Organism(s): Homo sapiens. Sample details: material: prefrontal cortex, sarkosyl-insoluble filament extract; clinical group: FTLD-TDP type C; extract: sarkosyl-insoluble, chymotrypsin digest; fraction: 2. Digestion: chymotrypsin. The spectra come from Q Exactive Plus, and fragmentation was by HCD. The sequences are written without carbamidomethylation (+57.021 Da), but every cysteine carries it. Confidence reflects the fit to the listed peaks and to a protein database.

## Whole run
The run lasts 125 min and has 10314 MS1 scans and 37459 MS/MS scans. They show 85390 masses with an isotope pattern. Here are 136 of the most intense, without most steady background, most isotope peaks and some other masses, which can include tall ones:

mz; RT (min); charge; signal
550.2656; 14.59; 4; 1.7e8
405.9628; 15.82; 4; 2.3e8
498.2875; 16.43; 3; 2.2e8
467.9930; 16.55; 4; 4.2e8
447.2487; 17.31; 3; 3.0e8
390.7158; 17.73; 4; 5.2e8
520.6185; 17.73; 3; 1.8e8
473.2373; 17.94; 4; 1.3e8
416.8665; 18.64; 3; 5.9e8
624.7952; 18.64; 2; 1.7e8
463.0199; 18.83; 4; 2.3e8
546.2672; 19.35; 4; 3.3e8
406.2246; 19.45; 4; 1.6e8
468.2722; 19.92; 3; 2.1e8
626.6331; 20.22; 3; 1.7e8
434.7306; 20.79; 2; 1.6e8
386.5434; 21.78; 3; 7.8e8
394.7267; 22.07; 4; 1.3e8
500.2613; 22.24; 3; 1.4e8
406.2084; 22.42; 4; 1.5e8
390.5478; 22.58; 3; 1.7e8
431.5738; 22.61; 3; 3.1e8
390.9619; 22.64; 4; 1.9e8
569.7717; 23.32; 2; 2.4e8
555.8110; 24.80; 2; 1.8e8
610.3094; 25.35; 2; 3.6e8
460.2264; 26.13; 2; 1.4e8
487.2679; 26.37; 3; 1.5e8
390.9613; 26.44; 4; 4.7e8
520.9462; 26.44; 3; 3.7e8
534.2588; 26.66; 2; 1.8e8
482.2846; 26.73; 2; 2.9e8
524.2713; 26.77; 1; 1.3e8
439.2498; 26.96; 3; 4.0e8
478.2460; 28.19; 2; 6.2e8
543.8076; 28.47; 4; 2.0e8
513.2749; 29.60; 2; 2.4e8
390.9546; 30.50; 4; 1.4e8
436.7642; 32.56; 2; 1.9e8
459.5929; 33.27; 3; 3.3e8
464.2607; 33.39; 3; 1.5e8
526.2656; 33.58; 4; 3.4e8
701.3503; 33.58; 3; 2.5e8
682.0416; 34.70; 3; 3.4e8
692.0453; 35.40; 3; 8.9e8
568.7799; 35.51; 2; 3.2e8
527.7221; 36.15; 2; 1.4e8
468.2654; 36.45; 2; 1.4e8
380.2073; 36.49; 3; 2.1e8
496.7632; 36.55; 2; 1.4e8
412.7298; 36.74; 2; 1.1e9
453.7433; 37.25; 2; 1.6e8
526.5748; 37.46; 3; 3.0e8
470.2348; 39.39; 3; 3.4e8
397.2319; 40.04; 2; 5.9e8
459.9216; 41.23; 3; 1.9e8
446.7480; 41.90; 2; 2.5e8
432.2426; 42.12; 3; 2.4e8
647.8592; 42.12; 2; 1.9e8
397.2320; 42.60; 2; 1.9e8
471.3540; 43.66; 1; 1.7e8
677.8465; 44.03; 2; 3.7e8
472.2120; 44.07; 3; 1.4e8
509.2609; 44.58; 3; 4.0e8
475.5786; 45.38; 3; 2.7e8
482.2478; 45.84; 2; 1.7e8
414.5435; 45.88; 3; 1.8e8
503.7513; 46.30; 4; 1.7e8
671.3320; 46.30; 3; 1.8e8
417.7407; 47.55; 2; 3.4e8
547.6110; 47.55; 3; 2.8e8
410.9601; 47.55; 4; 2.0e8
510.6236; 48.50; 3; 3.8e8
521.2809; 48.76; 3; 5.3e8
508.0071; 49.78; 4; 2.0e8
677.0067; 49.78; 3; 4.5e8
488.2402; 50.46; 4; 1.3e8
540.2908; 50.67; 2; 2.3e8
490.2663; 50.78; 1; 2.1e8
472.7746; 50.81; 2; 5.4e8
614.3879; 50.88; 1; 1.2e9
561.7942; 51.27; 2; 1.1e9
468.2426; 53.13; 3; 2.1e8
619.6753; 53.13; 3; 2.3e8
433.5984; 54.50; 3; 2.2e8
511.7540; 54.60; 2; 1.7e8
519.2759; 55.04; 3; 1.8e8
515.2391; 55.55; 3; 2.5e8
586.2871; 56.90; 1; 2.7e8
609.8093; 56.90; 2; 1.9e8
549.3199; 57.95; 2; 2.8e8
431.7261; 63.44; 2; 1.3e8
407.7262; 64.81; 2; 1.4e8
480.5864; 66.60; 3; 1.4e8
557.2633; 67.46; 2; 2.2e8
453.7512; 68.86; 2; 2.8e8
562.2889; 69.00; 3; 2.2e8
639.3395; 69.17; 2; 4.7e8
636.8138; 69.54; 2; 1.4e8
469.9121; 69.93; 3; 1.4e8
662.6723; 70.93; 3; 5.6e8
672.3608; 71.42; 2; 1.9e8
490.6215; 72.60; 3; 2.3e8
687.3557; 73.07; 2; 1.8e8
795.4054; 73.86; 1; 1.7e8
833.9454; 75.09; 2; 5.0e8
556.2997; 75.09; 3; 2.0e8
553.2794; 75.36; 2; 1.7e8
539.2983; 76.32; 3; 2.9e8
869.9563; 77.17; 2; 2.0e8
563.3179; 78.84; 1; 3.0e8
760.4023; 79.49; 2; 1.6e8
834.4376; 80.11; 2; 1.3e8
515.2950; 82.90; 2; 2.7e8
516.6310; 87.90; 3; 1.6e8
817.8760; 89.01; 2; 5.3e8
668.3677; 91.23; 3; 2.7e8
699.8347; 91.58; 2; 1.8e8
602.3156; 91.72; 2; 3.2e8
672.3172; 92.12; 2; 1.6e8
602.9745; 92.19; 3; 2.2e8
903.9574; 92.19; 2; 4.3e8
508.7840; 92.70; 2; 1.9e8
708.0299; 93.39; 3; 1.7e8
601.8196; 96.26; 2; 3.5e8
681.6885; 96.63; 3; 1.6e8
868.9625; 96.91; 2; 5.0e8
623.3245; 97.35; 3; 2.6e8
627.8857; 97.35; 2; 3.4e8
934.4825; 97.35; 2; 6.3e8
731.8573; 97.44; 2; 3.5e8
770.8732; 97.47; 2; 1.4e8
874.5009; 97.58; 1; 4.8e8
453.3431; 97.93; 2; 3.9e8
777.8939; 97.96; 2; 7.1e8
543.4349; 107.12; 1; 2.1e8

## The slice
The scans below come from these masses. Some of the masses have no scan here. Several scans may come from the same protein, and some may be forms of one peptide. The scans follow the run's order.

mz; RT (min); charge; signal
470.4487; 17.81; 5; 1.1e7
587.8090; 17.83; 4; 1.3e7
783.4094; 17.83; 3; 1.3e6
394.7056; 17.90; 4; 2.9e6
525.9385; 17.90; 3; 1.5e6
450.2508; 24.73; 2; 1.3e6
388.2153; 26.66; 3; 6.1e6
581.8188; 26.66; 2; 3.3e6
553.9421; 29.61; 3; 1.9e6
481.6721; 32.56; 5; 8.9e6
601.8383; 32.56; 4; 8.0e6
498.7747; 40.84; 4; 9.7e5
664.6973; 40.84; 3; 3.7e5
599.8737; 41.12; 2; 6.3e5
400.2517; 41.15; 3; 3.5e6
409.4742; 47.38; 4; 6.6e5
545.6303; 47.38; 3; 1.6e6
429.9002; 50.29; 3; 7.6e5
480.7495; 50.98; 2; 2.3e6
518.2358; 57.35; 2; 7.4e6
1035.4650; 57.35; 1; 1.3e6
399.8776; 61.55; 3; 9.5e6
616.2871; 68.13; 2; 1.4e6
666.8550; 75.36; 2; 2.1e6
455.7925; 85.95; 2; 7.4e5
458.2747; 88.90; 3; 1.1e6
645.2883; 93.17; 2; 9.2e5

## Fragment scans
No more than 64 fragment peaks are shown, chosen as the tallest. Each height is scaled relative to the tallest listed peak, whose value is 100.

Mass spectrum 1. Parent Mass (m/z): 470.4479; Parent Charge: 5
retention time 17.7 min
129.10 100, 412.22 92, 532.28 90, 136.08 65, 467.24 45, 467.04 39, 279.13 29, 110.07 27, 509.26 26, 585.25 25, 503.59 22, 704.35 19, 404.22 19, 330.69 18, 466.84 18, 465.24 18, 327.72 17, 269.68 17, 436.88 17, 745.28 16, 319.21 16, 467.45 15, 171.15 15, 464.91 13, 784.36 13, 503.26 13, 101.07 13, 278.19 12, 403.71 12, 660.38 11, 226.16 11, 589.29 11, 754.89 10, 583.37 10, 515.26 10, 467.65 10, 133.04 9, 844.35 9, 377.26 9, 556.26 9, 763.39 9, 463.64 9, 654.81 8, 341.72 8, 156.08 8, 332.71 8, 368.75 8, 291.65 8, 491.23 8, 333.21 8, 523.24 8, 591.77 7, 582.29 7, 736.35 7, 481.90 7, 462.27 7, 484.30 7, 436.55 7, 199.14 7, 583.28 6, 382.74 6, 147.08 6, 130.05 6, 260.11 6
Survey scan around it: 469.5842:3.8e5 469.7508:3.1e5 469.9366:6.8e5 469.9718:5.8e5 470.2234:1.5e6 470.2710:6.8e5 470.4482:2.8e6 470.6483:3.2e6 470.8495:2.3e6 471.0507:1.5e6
Peak annotations: 147.08 [y1 +Q]; 404.22 [y3 +RT]; 532.28 [y4 +Q]; 660.38 [y5 +K]; 330.69 [y5 2+]; 412.22 [y6 2+ +Y]; 591.77 [y9 2+ +DED]; 704.35 [y11 2+ +PK]; 784.36 [y12 2+ +C]; 523.24 [y12 3+]; 556.26 [y13 3+ +V]; 589.29 [y14 3+ +V]; 484.30 [b4]; 583.37 [b5 +V]; 341.72 [b6 2+ +V]; 763.39 [b13 2+]; 509.26 [b13 3+]; 130.05 [y1-NH3]; 515.26 [y4-NH3]; 403.71 [y6-NH3 2+]; 332.71 [b6-H2O 2+]; 333.21 [b6-NH3 2+]; 382.74 [b7-NH3 2+]; 462.27 [b8-H2O 2+]; 754.89 [b13-NH3 2+]; 101.07 [a1]; 466.84 [p-H2O 5+]; 467.04 [p-NH3 5+]; 171.15 [internal VV-CO]; 199.14 [internal VV]; 226.16 [internal PK]; 260.11 [internal VC]; 585.25 [internal PKDED]; 133.04 [imm. C(cam)]; 136.08 [imm. Y]; 467.24 [p-NH3 5+ iso1]; 467.45 [p-NH3 5+ iso2]; 467.65 [p-NH3 5+ iso3]
Sequence: QRKAVVVCPKDEDYKQRTQ (99%)

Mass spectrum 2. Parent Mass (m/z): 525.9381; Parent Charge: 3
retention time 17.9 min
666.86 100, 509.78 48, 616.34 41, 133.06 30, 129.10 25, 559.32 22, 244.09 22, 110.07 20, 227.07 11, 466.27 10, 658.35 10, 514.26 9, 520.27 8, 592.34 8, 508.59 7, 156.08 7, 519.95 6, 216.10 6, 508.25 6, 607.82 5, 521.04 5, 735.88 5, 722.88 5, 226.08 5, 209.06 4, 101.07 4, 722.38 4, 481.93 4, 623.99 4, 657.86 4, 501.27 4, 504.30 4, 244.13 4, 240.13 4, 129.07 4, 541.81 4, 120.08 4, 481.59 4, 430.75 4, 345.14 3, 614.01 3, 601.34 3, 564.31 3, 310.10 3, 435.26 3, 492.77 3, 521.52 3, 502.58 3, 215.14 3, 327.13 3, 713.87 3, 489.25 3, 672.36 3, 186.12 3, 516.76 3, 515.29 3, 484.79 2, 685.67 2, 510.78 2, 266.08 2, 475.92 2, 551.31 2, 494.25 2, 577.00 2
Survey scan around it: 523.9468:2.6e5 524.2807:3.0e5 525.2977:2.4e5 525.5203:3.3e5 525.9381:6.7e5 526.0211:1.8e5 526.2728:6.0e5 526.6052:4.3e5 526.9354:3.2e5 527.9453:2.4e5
Peak annotations: 430.75 [y7 2+]; 466.27 [y8 2+ +A]; 509.78 [y9 2+ +S]; 559.32 [y10 2+ +V]; 616.34 [y11 2+ +N]; 666.86 [y12 2+ +T]; 244.09 [b2 +DQ]; 345.14 [b3 +T]; 501.27 [y9-NH3 2+]; 607.82 [y11-NH3 2+]; 657.86 [y12-H2O 2+]; 658.35 [y12-NH3 2+]; 722.38 [y13-NH3 2+]; 226.08 [b2-H2O]; 227.07 [b2-NH3]; 327.13 [b3-H2O]; 216.10 [a2]; 520.27 [p-NH3 3+]; 101.07 [imm. Q]; 722.88 [y13-NH3 2+ iso1]
Sequence: DQTNVSAAAQRRKM (99%)

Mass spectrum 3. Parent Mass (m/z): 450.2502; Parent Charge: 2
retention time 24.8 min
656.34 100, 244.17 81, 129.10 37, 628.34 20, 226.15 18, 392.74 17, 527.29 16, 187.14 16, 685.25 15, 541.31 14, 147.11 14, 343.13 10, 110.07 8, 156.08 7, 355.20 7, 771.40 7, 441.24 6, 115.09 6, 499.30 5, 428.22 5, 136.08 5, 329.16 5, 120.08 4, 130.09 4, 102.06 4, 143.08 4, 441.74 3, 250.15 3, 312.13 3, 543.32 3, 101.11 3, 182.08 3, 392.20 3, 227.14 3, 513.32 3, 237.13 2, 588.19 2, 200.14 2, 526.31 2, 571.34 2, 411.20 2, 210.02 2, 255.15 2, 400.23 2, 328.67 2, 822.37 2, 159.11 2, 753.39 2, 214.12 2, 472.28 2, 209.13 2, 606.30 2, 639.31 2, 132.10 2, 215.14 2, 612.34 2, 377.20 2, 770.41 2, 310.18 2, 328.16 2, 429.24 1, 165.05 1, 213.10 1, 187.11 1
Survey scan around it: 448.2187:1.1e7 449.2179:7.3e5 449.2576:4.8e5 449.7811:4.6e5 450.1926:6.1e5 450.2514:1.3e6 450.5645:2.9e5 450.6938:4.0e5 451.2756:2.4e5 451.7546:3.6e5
Peak annotations: -
Sequence: unidentified

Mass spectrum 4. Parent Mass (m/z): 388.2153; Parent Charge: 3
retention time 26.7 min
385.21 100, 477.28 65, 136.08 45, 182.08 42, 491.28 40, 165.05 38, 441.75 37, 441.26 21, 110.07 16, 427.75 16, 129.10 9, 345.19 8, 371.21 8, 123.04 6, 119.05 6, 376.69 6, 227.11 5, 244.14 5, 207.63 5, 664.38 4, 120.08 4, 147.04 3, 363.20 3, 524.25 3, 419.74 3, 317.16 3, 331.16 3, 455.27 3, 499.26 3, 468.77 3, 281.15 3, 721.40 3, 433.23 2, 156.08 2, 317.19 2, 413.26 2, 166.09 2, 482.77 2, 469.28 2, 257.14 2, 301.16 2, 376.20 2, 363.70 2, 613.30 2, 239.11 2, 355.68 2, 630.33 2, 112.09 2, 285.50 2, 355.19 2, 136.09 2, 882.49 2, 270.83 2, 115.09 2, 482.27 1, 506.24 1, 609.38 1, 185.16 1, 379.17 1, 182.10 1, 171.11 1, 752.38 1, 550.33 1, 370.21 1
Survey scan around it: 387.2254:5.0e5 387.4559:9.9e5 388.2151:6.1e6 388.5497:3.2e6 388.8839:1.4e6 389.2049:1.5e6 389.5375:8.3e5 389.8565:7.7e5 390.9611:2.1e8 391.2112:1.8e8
Peak annotations: 182.08 [y1 +Y]; 281.15 [y2 +V]; 550.33 [y4 +RI]; 664.38 [y5 +N]; 721.40 [y6 +G]; 244.14 [b2 +SR]; 345.19 [b3 +T]; 499.26 [b5 +PG]; 613.30 [b6 +N]; 385.21 [b7 2+ +R]; 882.49 [b8 +I]; 441.75 [b8 2+]; 491.28 [b9 2+ +V]; 227.11 [b2-NH3]; 752.38 [b7-NH3]; 376.20 [b7-H2O 2+]; 376.69 [b7-NH3 2+]; 433.23 [b8-NH3 2+]; 482.77 [b9-NH3 2+]; 317.19 [a3]; 441.26 [internal GNRI]; 112.09 [imm. R-NH3]; 136.08 [imm. Y]
Sequence: SRTPGNRIVY (99%)

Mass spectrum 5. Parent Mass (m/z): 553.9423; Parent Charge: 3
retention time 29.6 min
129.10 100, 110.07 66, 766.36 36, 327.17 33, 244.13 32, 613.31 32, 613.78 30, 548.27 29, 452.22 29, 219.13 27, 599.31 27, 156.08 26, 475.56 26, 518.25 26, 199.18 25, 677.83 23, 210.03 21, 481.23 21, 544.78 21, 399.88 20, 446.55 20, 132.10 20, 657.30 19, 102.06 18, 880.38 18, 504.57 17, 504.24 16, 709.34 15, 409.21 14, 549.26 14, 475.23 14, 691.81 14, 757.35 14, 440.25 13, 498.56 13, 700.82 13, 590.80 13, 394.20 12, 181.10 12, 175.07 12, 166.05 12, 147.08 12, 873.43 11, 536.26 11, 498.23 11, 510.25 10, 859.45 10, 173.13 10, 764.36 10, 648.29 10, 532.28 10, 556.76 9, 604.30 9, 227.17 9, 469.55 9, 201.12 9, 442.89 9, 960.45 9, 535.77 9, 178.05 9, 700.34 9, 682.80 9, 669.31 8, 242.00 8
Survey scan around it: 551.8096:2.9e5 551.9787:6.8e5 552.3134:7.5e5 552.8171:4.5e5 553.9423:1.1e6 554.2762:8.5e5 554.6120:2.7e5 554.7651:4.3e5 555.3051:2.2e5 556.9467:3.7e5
Peak annotations: 132.10 [y1 +L]; 219.13 [y2 +S]; 709.34 [y13 2+]; 766.36 [y14 2+ +N]; 544.78 [b10 2+]; 613.31 [b11 2+ +H]; 677.83 [b12 2+ +E]; 201.12 [y2-H2O]; 700.34 [y13-H2O 2+]; 757.35 [y14-H2O 2+]; 536.26 [b10-NH3 2+]; 604.30 [b11-H2O 2+]; 669.31 [b12-NH3 2+]; 548.27 [p-NH3 3+]; 102.06 [imm. E]; 110.07 [imm. H]
Sequence: KNAMRATVESHESSL (99%)

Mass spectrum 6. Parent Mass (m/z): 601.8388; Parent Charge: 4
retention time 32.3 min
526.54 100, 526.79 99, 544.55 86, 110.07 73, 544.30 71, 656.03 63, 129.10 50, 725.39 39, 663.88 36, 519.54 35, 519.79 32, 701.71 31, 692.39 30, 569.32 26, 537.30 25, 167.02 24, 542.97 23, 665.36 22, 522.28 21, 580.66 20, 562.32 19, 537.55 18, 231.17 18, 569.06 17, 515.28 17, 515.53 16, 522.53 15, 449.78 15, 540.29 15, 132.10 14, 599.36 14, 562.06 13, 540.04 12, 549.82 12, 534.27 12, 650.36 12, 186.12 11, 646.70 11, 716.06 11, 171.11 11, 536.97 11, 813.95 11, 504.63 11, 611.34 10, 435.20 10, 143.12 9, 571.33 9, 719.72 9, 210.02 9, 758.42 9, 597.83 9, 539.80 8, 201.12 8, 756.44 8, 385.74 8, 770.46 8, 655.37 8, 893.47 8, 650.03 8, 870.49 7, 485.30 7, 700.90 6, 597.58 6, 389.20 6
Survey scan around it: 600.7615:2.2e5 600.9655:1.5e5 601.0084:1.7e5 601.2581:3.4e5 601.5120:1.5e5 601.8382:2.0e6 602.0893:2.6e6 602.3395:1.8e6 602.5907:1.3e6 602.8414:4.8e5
Peak annotations: 132.10 [y1 +L]; 231.17 [y2 +V]; 665.36 [y6]; 893.47 [y8 +DL]; 539.80 [y10 2+ +GK]; 770.46 [b6]; 385.74 [b6 2+]; 449.78 [b7 2+ +K]; 485.30 [b8 2+ +A]; 549.82 [b9 2+ +E]; 599.36 [b10 2+ +V]; 663.88 [b11 2+ +E]; 692.39 [b12 2+ +G]; 756.44 [b13 2+ +K]; 504.63 [b13 3+]; 813.95 [b14 2+ +D]; 542.97 [b14 3+]; 870.49 [b15 2+ +L]; 580.66 [b15 3+]; 656.03 [b17 3+ +PE]; 701.71 [b18 3+ +H]; 725.39 [b19 3+ +A]; 758.42 [b20 3+ +V]; 655.37 [b11-NH3 2+]; 597.58 [p-NH3 4+]; 435.20 [internal PEHA]; 534.27 [internal PEHAV]; 110.07 [imm. H]; 597.83 [p-NH3 4+ iso1]
Sequence: KQRTQKKAEVEGKDLPEHAVL (99%)

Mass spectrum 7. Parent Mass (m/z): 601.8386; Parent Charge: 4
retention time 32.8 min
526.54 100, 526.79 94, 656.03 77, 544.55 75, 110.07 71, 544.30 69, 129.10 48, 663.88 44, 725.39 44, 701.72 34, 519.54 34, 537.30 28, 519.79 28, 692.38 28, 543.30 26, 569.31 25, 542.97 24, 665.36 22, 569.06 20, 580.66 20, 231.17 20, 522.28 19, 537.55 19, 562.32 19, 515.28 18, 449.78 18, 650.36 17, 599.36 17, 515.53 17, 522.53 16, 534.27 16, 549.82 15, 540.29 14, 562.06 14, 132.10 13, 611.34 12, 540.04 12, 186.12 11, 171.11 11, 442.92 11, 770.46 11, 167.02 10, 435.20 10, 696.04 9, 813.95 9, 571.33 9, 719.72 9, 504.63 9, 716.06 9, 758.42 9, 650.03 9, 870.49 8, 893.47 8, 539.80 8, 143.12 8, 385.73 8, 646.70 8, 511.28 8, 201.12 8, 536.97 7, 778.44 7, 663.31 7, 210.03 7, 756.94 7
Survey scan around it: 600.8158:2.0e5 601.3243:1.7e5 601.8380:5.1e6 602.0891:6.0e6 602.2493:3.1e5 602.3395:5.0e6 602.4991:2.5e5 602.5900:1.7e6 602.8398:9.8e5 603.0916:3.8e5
Same precursor as scan 6. The peaks in common include scan 6's b18 3+, b19 3+, b20 3+, y1, y2, y6, y8 and y10 2+.
Peak annotations: 132.10 [y1 +L]; 231.17 [y2 +V]; 665.36 [y6]; 778.44 [y7 +L]; 893.47 [y8 +D]; 511.28 [y9 2+ +K]; 539.80 [y10 2+ +G]; 770.46 [b6]; 385.73 [b6 2+]; 449.78 [b7 2+ +K]; 549.82 [b9 2+ +AE]; 599.36 [b10 2+ +V]; 663.88 [b11 2+ +E]; 442.92 [b11 3+]; 692.38 [b12 2+ +G]; 504.63 [b13 3+ +K]; 813.95 [b14 2+ +D]; 542.97 [b14 3+]; 870.49 [b15 2+ +L]; 580.66 [b15 3+]; 656.03 [b17 3+ +PE]; 701.72 [b18 3+ +H]; 725.39 [b19 3+ +A]; 758.42 [b20 3+ +V]; 435.20 [internal PEHA]; 534.27 [internal PEHAV]; 110.07 [imm. H]; 543.30 [b14 3+ iso1]
Sequence: KQRTQKKAEVEGKDLPEHAVL (99%)

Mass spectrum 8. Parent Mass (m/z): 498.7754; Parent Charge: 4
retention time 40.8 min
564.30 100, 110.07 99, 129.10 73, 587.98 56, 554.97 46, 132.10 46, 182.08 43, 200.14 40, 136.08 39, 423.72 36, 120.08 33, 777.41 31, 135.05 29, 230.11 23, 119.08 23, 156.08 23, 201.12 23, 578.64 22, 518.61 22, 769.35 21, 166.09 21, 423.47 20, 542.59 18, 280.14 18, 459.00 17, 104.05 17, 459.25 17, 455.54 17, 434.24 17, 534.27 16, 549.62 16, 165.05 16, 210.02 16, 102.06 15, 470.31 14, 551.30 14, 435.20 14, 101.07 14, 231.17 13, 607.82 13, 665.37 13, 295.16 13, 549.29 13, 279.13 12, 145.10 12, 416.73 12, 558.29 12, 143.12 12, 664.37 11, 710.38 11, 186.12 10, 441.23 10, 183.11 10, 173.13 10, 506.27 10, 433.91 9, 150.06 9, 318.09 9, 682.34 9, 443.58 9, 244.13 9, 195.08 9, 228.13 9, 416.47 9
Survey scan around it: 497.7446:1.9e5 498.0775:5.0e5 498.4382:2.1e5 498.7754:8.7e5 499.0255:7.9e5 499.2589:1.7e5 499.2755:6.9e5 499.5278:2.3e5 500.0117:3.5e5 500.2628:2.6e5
Against scan 7, the neutral mass is about 412.25 Da lighter. The peaks in common include scan 7's y1, y2 and y6. Shifted by that mass, divided by the ion's charge: that scan's b14 2+ to 607.82 (b11 2+ here), b15 2+ to 664.37 (b12 2+ here), b17 3+ to 518.61 (b14 3+ here), b18 3+ to 564.30 (b15 3+ here), b19 3+ to 587.98 (b16 3+ here).
Peak annotations: 132.10 [y1 +L]; 231.17 [y2 +V]; 665.37 [y6]; 230.11 [b2 +TQ]; 607.82 [b11 2+]; 664.37 [b12 2+ +L]; 777.41 [b14 2+ +PE]; 518.61 [b14 3+]; 564.30 [b15 3+ +H]; 587.98 [b16 3+ +A]; 435.20 [internal PEHA]; 534.27 [internal PEHAV]; 101.07 [imm. Q]; 102.06 [imm. E]; 110.07 [imm. H]
Sequence: TQKKAEVEGKDLPEHAVL (85%)

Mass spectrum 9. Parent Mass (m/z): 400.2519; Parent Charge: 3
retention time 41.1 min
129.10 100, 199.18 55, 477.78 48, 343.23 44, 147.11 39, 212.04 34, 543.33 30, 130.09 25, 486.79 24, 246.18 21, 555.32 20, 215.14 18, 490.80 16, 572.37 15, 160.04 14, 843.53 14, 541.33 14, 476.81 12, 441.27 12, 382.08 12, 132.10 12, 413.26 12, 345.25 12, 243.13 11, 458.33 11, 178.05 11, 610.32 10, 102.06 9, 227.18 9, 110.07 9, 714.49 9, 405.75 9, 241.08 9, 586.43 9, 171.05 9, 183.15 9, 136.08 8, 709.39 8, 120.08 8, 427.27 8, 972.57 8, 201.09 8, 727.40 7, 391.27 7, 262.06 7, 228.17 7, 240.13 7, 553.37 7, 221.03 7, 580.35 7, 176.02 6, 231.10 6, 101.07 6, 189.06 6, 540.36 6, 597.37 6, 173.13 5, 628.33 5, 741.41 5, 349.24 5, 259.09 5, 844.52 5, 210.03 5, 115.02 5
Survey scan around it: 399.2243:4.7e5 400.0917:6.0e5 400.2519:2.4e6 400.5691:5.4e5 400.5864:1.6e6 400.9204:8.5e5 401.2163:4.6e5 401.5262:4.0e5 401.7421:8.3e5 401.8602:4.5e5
Peak annotations: 147.11 [y1 +K]; 246.18 [y2 +V]; 345.25 [y3 +V]; 173.13 [y3 2+]; 458.33 [y4 +I]; 586.43 [y5 +K]; 714.49 [y6 +Q]; 843.53 [y7 +E]; 972.57 [y8 +E]; 486.79 [y8 2+]; 543.33 [y9 2+ +I]; 227.18 [b2 +LI]; 741.41 [b6]; 129.10 [y1-H2O]; 130.09 [y1-NH3]; 228.17 [y2-H2O]; 349.24 [y6-NH3 2+]; 413.26 [y7-H2O 2+]; 477.78 [y8-H2O 2+]; 199.18 [a2]; 101.07 [imm. Q]; 102.06 [imm. E]
Sequence: LIEEQKIVVK (99%)

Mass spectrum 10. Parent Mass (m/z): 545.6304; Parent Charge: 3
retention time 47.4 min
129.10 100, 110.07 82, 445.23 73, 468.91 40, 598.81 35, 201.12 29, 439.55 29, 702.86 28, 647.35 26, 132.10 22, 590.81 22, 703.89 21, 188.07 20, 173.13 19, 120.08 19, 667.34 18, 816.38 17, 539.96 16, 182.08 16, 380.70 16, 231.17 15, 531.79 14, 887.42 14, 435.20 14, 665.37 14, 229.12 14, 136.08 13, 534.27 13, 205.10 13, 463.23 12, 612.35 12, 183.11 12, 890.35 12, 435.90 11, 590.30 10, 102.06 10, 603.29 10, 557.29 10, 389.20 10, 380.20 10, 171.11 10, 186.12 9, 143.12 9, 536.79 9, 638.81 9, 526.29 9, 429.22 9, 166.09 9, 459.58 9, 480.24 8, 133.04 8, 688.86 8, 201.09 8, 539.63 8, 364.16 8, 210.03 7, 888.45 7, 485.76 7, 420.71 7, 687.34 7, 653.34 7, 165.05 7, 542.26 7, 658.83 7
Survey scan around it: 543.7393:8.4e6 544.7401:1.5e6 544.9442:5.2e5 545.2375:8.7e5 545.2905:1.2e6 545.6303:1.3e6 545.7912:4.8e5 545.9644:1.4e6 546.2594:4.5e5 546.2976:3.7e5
Relative to scan 8, this peptide measures about 357.20 Da lighter. The peaks in common include scan 8's y1, y2 and y6. Moved by the same mass, divided by the ion's charge: scan 8's b11 2+ to 429.22 (b8 2+ here), b12 2+ to 485.76 (b9 2+ here), b14 2+ to 598.81 (b11 2+ here).
Peak annotations: 132.10 [y1 +L]; 231.17 [y2 +V]; 665.37 [y6]; 557.29 [b5]; 429.22 [b8 2+ +GKD]; 485.76 [b9 2+ +L]; 598.81 [b11 2+ +PE]; 667.34 [b12 2+ +H]; 702.86 [b13 2+ +A]; 647.35 [y6-H2O]; 183.11 [b2-NH3]; 420.71 [b8-NH3 2+]; 590.30 [b11-NH3 2+]; 658.83 [b12-NH3 2+]; 539.63 [p-H2O 3+]; 539.96 [p-NH3 3+]; 364.16 [internal PEH]; 435.20 [internal PEHA]; 534.27 [internal PEHAV]; 102.06 [imm. E]; 110.07 [imm. H]
Sequence: KAEVEGKDLPEHAVL (99%)

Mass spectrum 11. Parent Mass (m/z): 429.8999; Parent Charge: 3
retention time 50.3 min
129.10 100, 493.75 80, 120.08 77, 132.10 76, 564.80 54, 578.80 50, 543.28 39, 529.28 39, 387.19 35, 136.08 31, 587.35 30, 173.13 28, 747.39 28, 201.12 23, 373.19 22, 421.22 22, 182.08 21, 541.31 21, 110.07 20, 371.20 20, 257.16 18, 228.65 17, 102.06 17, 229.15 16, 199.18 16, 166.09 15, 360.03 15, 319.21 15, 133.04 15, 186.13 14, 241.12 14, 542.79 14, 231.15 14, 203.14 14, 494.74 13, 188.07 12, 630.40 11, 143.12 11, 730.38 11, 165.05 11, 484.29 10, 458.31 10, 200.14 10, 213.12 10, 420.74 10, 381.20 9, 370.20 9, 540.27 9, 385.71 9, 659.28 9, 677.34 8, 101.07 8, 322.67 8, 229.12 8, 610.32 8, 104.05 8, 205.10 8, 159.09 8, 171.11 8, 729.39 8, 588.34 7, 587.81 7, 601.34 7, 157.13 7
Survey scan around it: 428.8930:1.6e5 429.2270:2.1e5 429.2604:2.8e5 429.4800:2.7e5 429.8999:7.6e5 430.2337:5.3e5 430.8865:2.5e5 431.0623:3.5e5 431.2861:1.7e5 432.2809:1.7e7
Peak annotations: 132.10 [y1 +L]; 203.14 [y2 +A]; 458.31 [y4 +RV]; 587.35 [y5 +E]; 371.20 [b3 +VRD]; 484.29 [b4 +L]; 541.31 [b5 +G]; 493.75 [b8 2+ +CER]; 543.28 [b9 2+ +V]; 578.80 [b10 2+ +A]; 120.08 [b2-NH3 2+]; 102.06 [imm. E]; 133.04 [imm. C(cam)]
Sequence: VRDLGCERVAL (99%)

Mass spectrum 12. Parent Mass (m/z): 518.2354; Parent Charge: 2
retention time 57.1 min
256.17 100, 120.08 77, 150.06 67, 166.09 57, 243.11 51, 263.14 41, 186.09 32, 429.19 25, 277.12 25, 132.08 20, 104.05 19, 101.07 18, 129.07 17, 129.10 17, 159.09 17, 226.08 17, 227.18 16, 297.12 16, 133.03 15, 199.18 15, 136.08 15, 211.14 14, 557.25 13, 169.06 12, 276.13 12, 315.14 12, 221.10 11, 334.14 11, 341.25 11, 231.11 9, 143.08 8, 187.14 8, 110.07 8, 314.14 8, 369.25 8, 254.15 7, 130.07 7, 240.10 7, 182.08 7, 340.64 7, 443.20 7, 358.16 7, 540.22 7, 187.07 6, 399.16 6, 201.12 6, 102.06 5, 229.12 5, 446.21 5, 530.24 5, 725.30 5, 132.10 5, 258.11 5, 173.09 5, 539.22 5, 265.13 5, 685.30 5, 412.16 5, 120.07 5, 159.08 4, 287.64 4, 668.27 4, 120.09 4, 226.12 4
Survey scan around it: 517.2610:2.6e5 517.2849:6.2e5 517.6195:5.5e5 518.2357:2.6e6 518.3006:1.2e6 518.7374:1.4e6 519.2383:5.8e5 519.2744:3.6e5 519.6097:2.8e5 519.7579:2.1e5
Peak annotations: 166.09 [y1 +F]; 243.11 [b2 +NQ]; 429.19 [b3 +W]; 557.25 [b4 +Q]; 685.30 [b5 +Q]; 276.13 [y2-H2O]; 277.12 [y2-NH3]; 334.14 [y3-NH3]; 226.08 [b2-NH3]; 412.16 [b3-NH3]; 540.22 [b4-NH3]; 668.27 [b5-NH3]; 725.30 [b6-NH3]; 314.14 [internal QQG]; 443.20 [internal QWQ]; 101.07 [imm. Q]; 120.08 [imm. F]; 159.09 [imm. W]
Sequence: NQWQQGQF (95%)

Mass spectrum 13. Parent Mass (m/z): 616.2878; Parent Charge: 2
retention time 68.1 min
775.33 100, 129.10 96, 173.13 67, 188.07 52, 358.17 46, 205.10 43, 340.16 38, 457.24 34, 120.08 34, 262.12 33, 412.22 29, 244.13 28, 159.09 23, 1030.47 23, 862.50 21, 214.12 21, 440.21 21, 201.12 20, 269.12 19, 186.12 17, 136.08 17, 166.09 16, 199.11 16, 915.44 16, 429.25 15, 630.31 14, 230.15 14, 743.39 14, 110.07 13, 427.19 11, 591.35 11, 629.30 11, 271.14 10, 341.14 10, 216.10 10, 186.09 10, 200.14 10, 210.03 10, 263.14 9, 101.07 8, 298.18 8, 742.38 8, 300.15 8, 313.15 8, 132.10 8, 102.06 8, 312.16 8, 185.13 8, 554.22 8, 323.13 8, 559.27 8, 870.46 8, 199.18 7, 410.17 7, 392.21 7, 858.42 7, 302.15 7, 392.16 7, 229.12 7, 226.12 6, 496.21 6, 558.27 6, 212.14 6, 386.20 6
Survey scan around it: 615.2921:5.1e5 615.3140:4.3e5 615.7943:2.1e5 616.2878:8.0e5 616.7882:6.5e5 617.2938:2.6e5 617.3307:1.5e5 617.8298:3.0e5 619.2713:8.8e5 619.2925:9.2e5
Peak annotations: 205.10 [y1 +W]; 262.12 [y2 +G]; 775.33 [y8]; 244.13 [b3 +SGV]; 358.17 [b4 +N]; 457.24 [b5 +V]; 226.12 [b3-H2O]; 340.16 [b4-H2O]; 341.14 [b4-NH3]; 440.21 [b5-NH3]; 429.25 [a5]; 269.12 [internal PGN]; 271.14 [internal GVN]; 427.19 [internal PGNAS]; 159.09 [imm. W]
Sequence: SGVNVPGNASSGW (90%)

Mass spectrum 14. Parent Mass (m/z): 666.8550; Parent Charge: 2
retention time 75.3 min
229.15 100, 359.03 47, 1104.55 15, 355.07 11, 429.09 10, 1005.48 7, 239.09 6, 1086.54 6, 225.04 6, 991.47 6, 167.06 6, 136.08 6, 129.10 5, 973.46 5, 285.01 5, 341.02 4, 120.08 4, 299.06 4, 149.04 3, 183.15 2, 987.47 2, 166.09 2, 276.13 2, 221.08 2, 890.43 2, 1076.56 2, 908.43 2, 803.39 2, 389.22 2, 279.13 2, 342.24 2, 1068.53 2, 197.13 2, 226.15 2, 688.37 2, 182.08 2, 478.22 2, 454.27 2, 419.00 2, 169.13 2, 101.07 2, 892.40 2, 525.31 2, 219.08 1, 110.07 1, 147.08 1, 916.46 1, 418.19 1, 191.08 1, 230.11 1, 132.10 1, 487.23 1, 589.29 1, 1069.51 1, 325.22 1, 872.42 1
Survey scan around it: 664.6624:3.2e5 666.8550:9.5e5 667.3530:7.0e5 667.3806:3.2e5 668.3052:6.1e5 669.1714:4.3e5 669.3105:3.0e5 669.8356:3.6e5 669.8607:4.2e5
Peak annotations: 132.10 [y1 +L]; 229.15 [y2 +P]; 342.24 [y3 +L]; 197.13 [b2 +VP]; 325.22 [b3 +K]; 454.27 [b4 +E]; 525.31 [b5 +A]; 688.37 [b6 +Y]; 803.39 [b7 +D]; 890.43 [b8 +S]; 991.47 [b9 +T]; 1104.55 [b10 +L]; 872.42 [b8-H2O]; 973.46 [b9-H2O]; 487.23 [b9-H2O 2+]; 1086.54 [b10-H2O]; 169.13 [a2]; 1076.56 [a10]; 226.15 [internal PK]; 136.08 [imm. Y]
Sequence: VPKEAYDSTLPL (99%)

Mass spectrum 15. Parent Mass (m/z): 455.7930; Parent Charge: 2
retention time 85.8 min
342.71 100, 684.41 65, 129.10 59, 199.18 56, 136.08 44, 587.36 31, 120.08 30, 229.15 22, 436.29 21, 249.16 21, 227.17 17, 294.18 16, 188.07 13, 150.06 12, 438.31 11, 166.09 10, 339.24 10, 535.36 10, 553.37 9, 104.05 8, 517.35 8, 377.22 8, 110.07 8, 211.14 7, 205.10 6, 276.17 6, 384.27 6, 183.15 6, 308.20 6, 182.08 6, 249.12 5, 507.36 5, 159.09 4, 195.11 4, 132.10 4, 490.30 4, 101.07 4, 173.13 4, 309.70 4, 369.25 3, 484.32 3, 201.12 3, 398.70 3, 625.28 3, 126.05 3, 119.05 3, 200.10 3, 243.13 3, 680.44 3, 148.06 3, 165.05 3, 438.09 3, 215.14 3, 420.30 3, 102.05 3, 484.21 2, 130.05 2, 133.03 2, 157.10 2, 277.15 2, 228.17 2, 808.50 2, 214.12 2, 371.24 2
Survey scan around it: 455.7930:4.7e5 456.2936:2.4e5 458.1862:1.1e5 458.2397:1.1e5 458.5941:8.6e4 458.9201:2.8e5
Peak annotations: 150.06 [y1 +M]; 249.12 [y2 +V]; 377.22 [y3 +K]; 490.30 [y4 +I]; 587.36 [y5 +P]; 294.18 [y5 2+]; 684.41 [y6 +P]; 342.71 [y6 2+]; 227.17 [b2 +IL]; 199.18 [a2]; 183.15 [internal LP-CO]; 195.11 [internal PP]; 211.14 [internal LP]; 228.17 [internal KV]; 308.20 [internal LPP]; 339.24 [internal PIK]; 436.29 [internal PPIK]; 438.31 [internal PIKV]; 535.36 [internal PPIKV]; 104.05 [imm. M]
Sequence: ILPPIKVM (99%)

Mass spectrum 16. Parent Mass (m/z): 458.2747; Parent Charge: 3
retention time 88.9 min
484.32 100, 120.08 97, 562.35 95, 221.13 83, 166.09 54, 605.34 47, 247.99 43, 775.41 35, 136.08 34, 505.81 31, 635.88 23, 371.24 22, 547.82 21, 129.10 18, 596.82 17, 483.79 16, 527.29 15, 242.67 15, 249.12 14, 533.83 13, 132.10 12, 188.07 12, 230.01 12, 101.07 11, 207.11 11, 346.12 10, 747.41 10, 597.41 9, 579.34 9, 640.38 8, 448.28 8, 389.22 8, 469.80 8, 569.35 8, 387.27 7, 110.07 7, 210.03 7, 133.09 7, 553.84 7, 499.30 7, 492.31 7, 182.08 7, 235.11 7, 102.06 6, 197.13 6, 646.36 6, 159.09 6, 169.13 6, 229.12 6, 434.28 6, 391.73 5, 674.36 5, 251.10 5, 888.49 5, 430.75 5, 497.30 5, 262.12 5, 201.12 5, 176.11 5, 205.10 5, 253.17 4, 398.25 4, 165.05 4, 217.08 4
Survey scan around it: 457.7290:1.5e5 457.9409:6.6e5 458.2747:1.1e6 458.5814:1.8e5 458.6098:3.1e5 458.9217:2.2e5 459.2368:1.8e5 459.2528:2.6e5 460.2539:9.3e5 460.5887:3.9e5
Peak annotations: 132.10 [y1 +L]; 387.27 [y3 +VR]; 484.32 [y4 +P]; 242.67 [y4 2+]; 597.41 [y5 +L]; 505.81 [y8 2+ +RQE]; 562.35 [y9 2+ +L]; 635.88 [y10 2+ +F]; 249.12 [b2 +TF]; 646.36 [b5 +LRQ]; 775.41 [b6 +E]; 888.49 [b7 +L]; 497.30 [y8-NH3 2+]; 553.84 [y9-NH3 2+]; 221.13 [a2]; 747.41 [a6]; 169.13 [internal PV-CO]; 197.13 [internal PV]; 398.25 [internal LRQ]; 527.29 [internal LRQE]; 101.07 [imm. Q]; 102.06 [imm. E]; 120.08 [imm. F]
Sequence: TFLRQELPVRL via the M+1 peak (99%)

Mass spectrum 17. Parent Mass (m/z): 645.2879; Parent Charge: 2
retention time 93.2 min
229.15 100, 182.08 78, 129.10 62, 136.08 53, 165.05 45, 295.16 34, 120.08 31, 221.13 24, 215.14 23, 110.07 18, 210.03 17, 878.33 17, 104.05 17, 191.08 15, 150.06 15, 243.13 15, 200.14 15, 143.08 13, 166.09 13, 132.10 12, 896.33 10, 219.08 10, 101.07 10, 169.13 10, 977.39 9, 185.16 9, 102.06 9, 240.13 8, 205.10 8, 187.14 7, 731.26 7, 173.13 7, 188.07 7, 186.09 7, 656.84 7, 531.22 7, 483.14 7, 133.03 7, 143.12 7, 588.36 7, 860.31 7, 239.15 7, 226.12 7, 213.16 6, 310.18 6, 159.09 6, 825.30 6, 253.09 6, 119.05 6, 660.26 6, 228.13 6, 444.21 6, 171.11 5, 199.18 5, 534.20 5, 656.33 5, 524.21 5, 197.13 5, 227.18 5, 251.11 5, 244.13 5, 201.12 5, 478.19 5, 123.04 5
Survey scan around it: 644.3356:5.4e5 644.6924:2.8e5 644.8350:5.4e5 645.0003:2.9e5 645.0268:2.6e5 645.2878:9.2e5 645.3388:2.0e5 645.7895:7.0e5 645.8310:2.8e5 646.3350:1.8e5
Peak annotations: 182.08 [y1 +Y]; 295.16 [y2 +I]; 219.08 [b2 +SM]; 825.30 [b8]; 534.20 [b5-H2O]; 878.33 [b9-H2O]; 977.39 [b10-H2O]; 191.08 [a2]; 102.06 [imm. E]; 104.05 [imm. M]; 120.08 [imm. F]; 136.08 [imm. Y]
Sequence: SMEGFGTDAVIY (85%)

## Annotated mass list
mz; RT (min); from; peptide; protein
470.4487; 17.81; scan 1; QRKAVVVCPKDEDYKQRTQ; HNRNPU
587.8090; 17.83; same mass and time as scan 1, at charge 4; QRKAVVVCPKDEDYKQRTQ; HNRNPU
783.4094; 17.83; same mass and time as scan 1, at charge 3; QRKAVVVCPKDEDYKQRTQ; HNRNPU
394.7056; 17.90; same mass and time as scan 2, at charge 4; DQTNVSAAAQRRKM; HNRNPU
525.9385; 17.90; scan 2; DQTNVSAAAQRRKM; HNRNPU
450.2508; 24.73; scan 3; unknown; -
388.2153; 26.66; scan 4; SRTPGNRIVY; RPL34
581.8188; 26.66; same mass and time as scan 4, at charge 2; SRTPGNRIVY; RPL34
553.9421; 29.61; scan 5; KNAMRATVESHESSL; PDK2
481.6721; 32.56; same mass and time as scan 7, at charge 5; KQRTQKKAEVEGKDLPEHAVL; HNRNPU
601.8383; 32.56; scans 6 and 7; KQRTQKKAEVEGKDLPEHAVL; HNRNPU
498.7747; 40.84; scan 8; TQKKAEVEGKDLPEHAVL; HNRNPU
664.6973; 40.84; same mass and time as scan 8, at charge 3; TQKKAEVEGKDLPEHAVL; HNRNPU
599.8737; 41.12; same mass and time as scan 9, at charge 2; LIEEQKIVVK; RPL34
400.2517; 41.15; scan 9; LIEEQKIVVK; RPL34
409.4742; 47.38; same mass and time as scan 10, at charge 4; KAEVEGKDLPEHAVL; HNRNPU
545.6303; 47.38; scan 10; KAEVEGKDLPEHAVL; HNRNPU
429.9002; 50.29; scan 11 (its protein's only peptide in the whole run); VRDLGCERVAL; DPH2 (rests on one peptide)
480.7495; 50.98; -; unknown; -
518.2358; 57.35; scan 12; NQWQQGQF; HNRNPU
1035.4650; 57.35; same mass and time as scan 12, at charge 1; NQWQQGQF; HNRNPU
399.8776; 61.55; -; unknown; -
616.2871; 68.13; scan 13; SGVNVPGNASSGW; ELAVL1
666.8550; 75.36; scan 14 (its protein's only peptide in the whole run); VPKEAYDSTLPL; CDC42BPA (rests on one peptide)
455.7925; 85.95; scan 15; ILPPIKVM; PDK2
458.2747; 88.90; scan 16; TFLRQELPVRL via the M+1 peak; PDK2
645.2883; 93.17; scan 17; SMEGFGTDAVIY; PDK2

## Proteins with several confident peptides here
- Scans 1, 2, 6, 7, 8, 10 and 12: 6 peptides of Heterogeneous nuclear ribonucleoprotein U (HNRNPU, Q00839). These scans cover residues 580-593, 600-634 and 803-810 of its 825 residues.
- Scans 4 and 9: 2 peptides of Large ribosomal subunit protein eL34 (RPL34, P49207). These scans cover residues 23-32 and 96-105 of its 117 residues.
- Scans 5, 15, 16 and 17: 4 peptides of [Pyruvate dehydrogenase (acetyl-transferring)] kinase isozyme 2, mitochondrial (PDK2, Q15119). These scans cover residues 51-61, 254-276 and 348-359 of its 407 residues.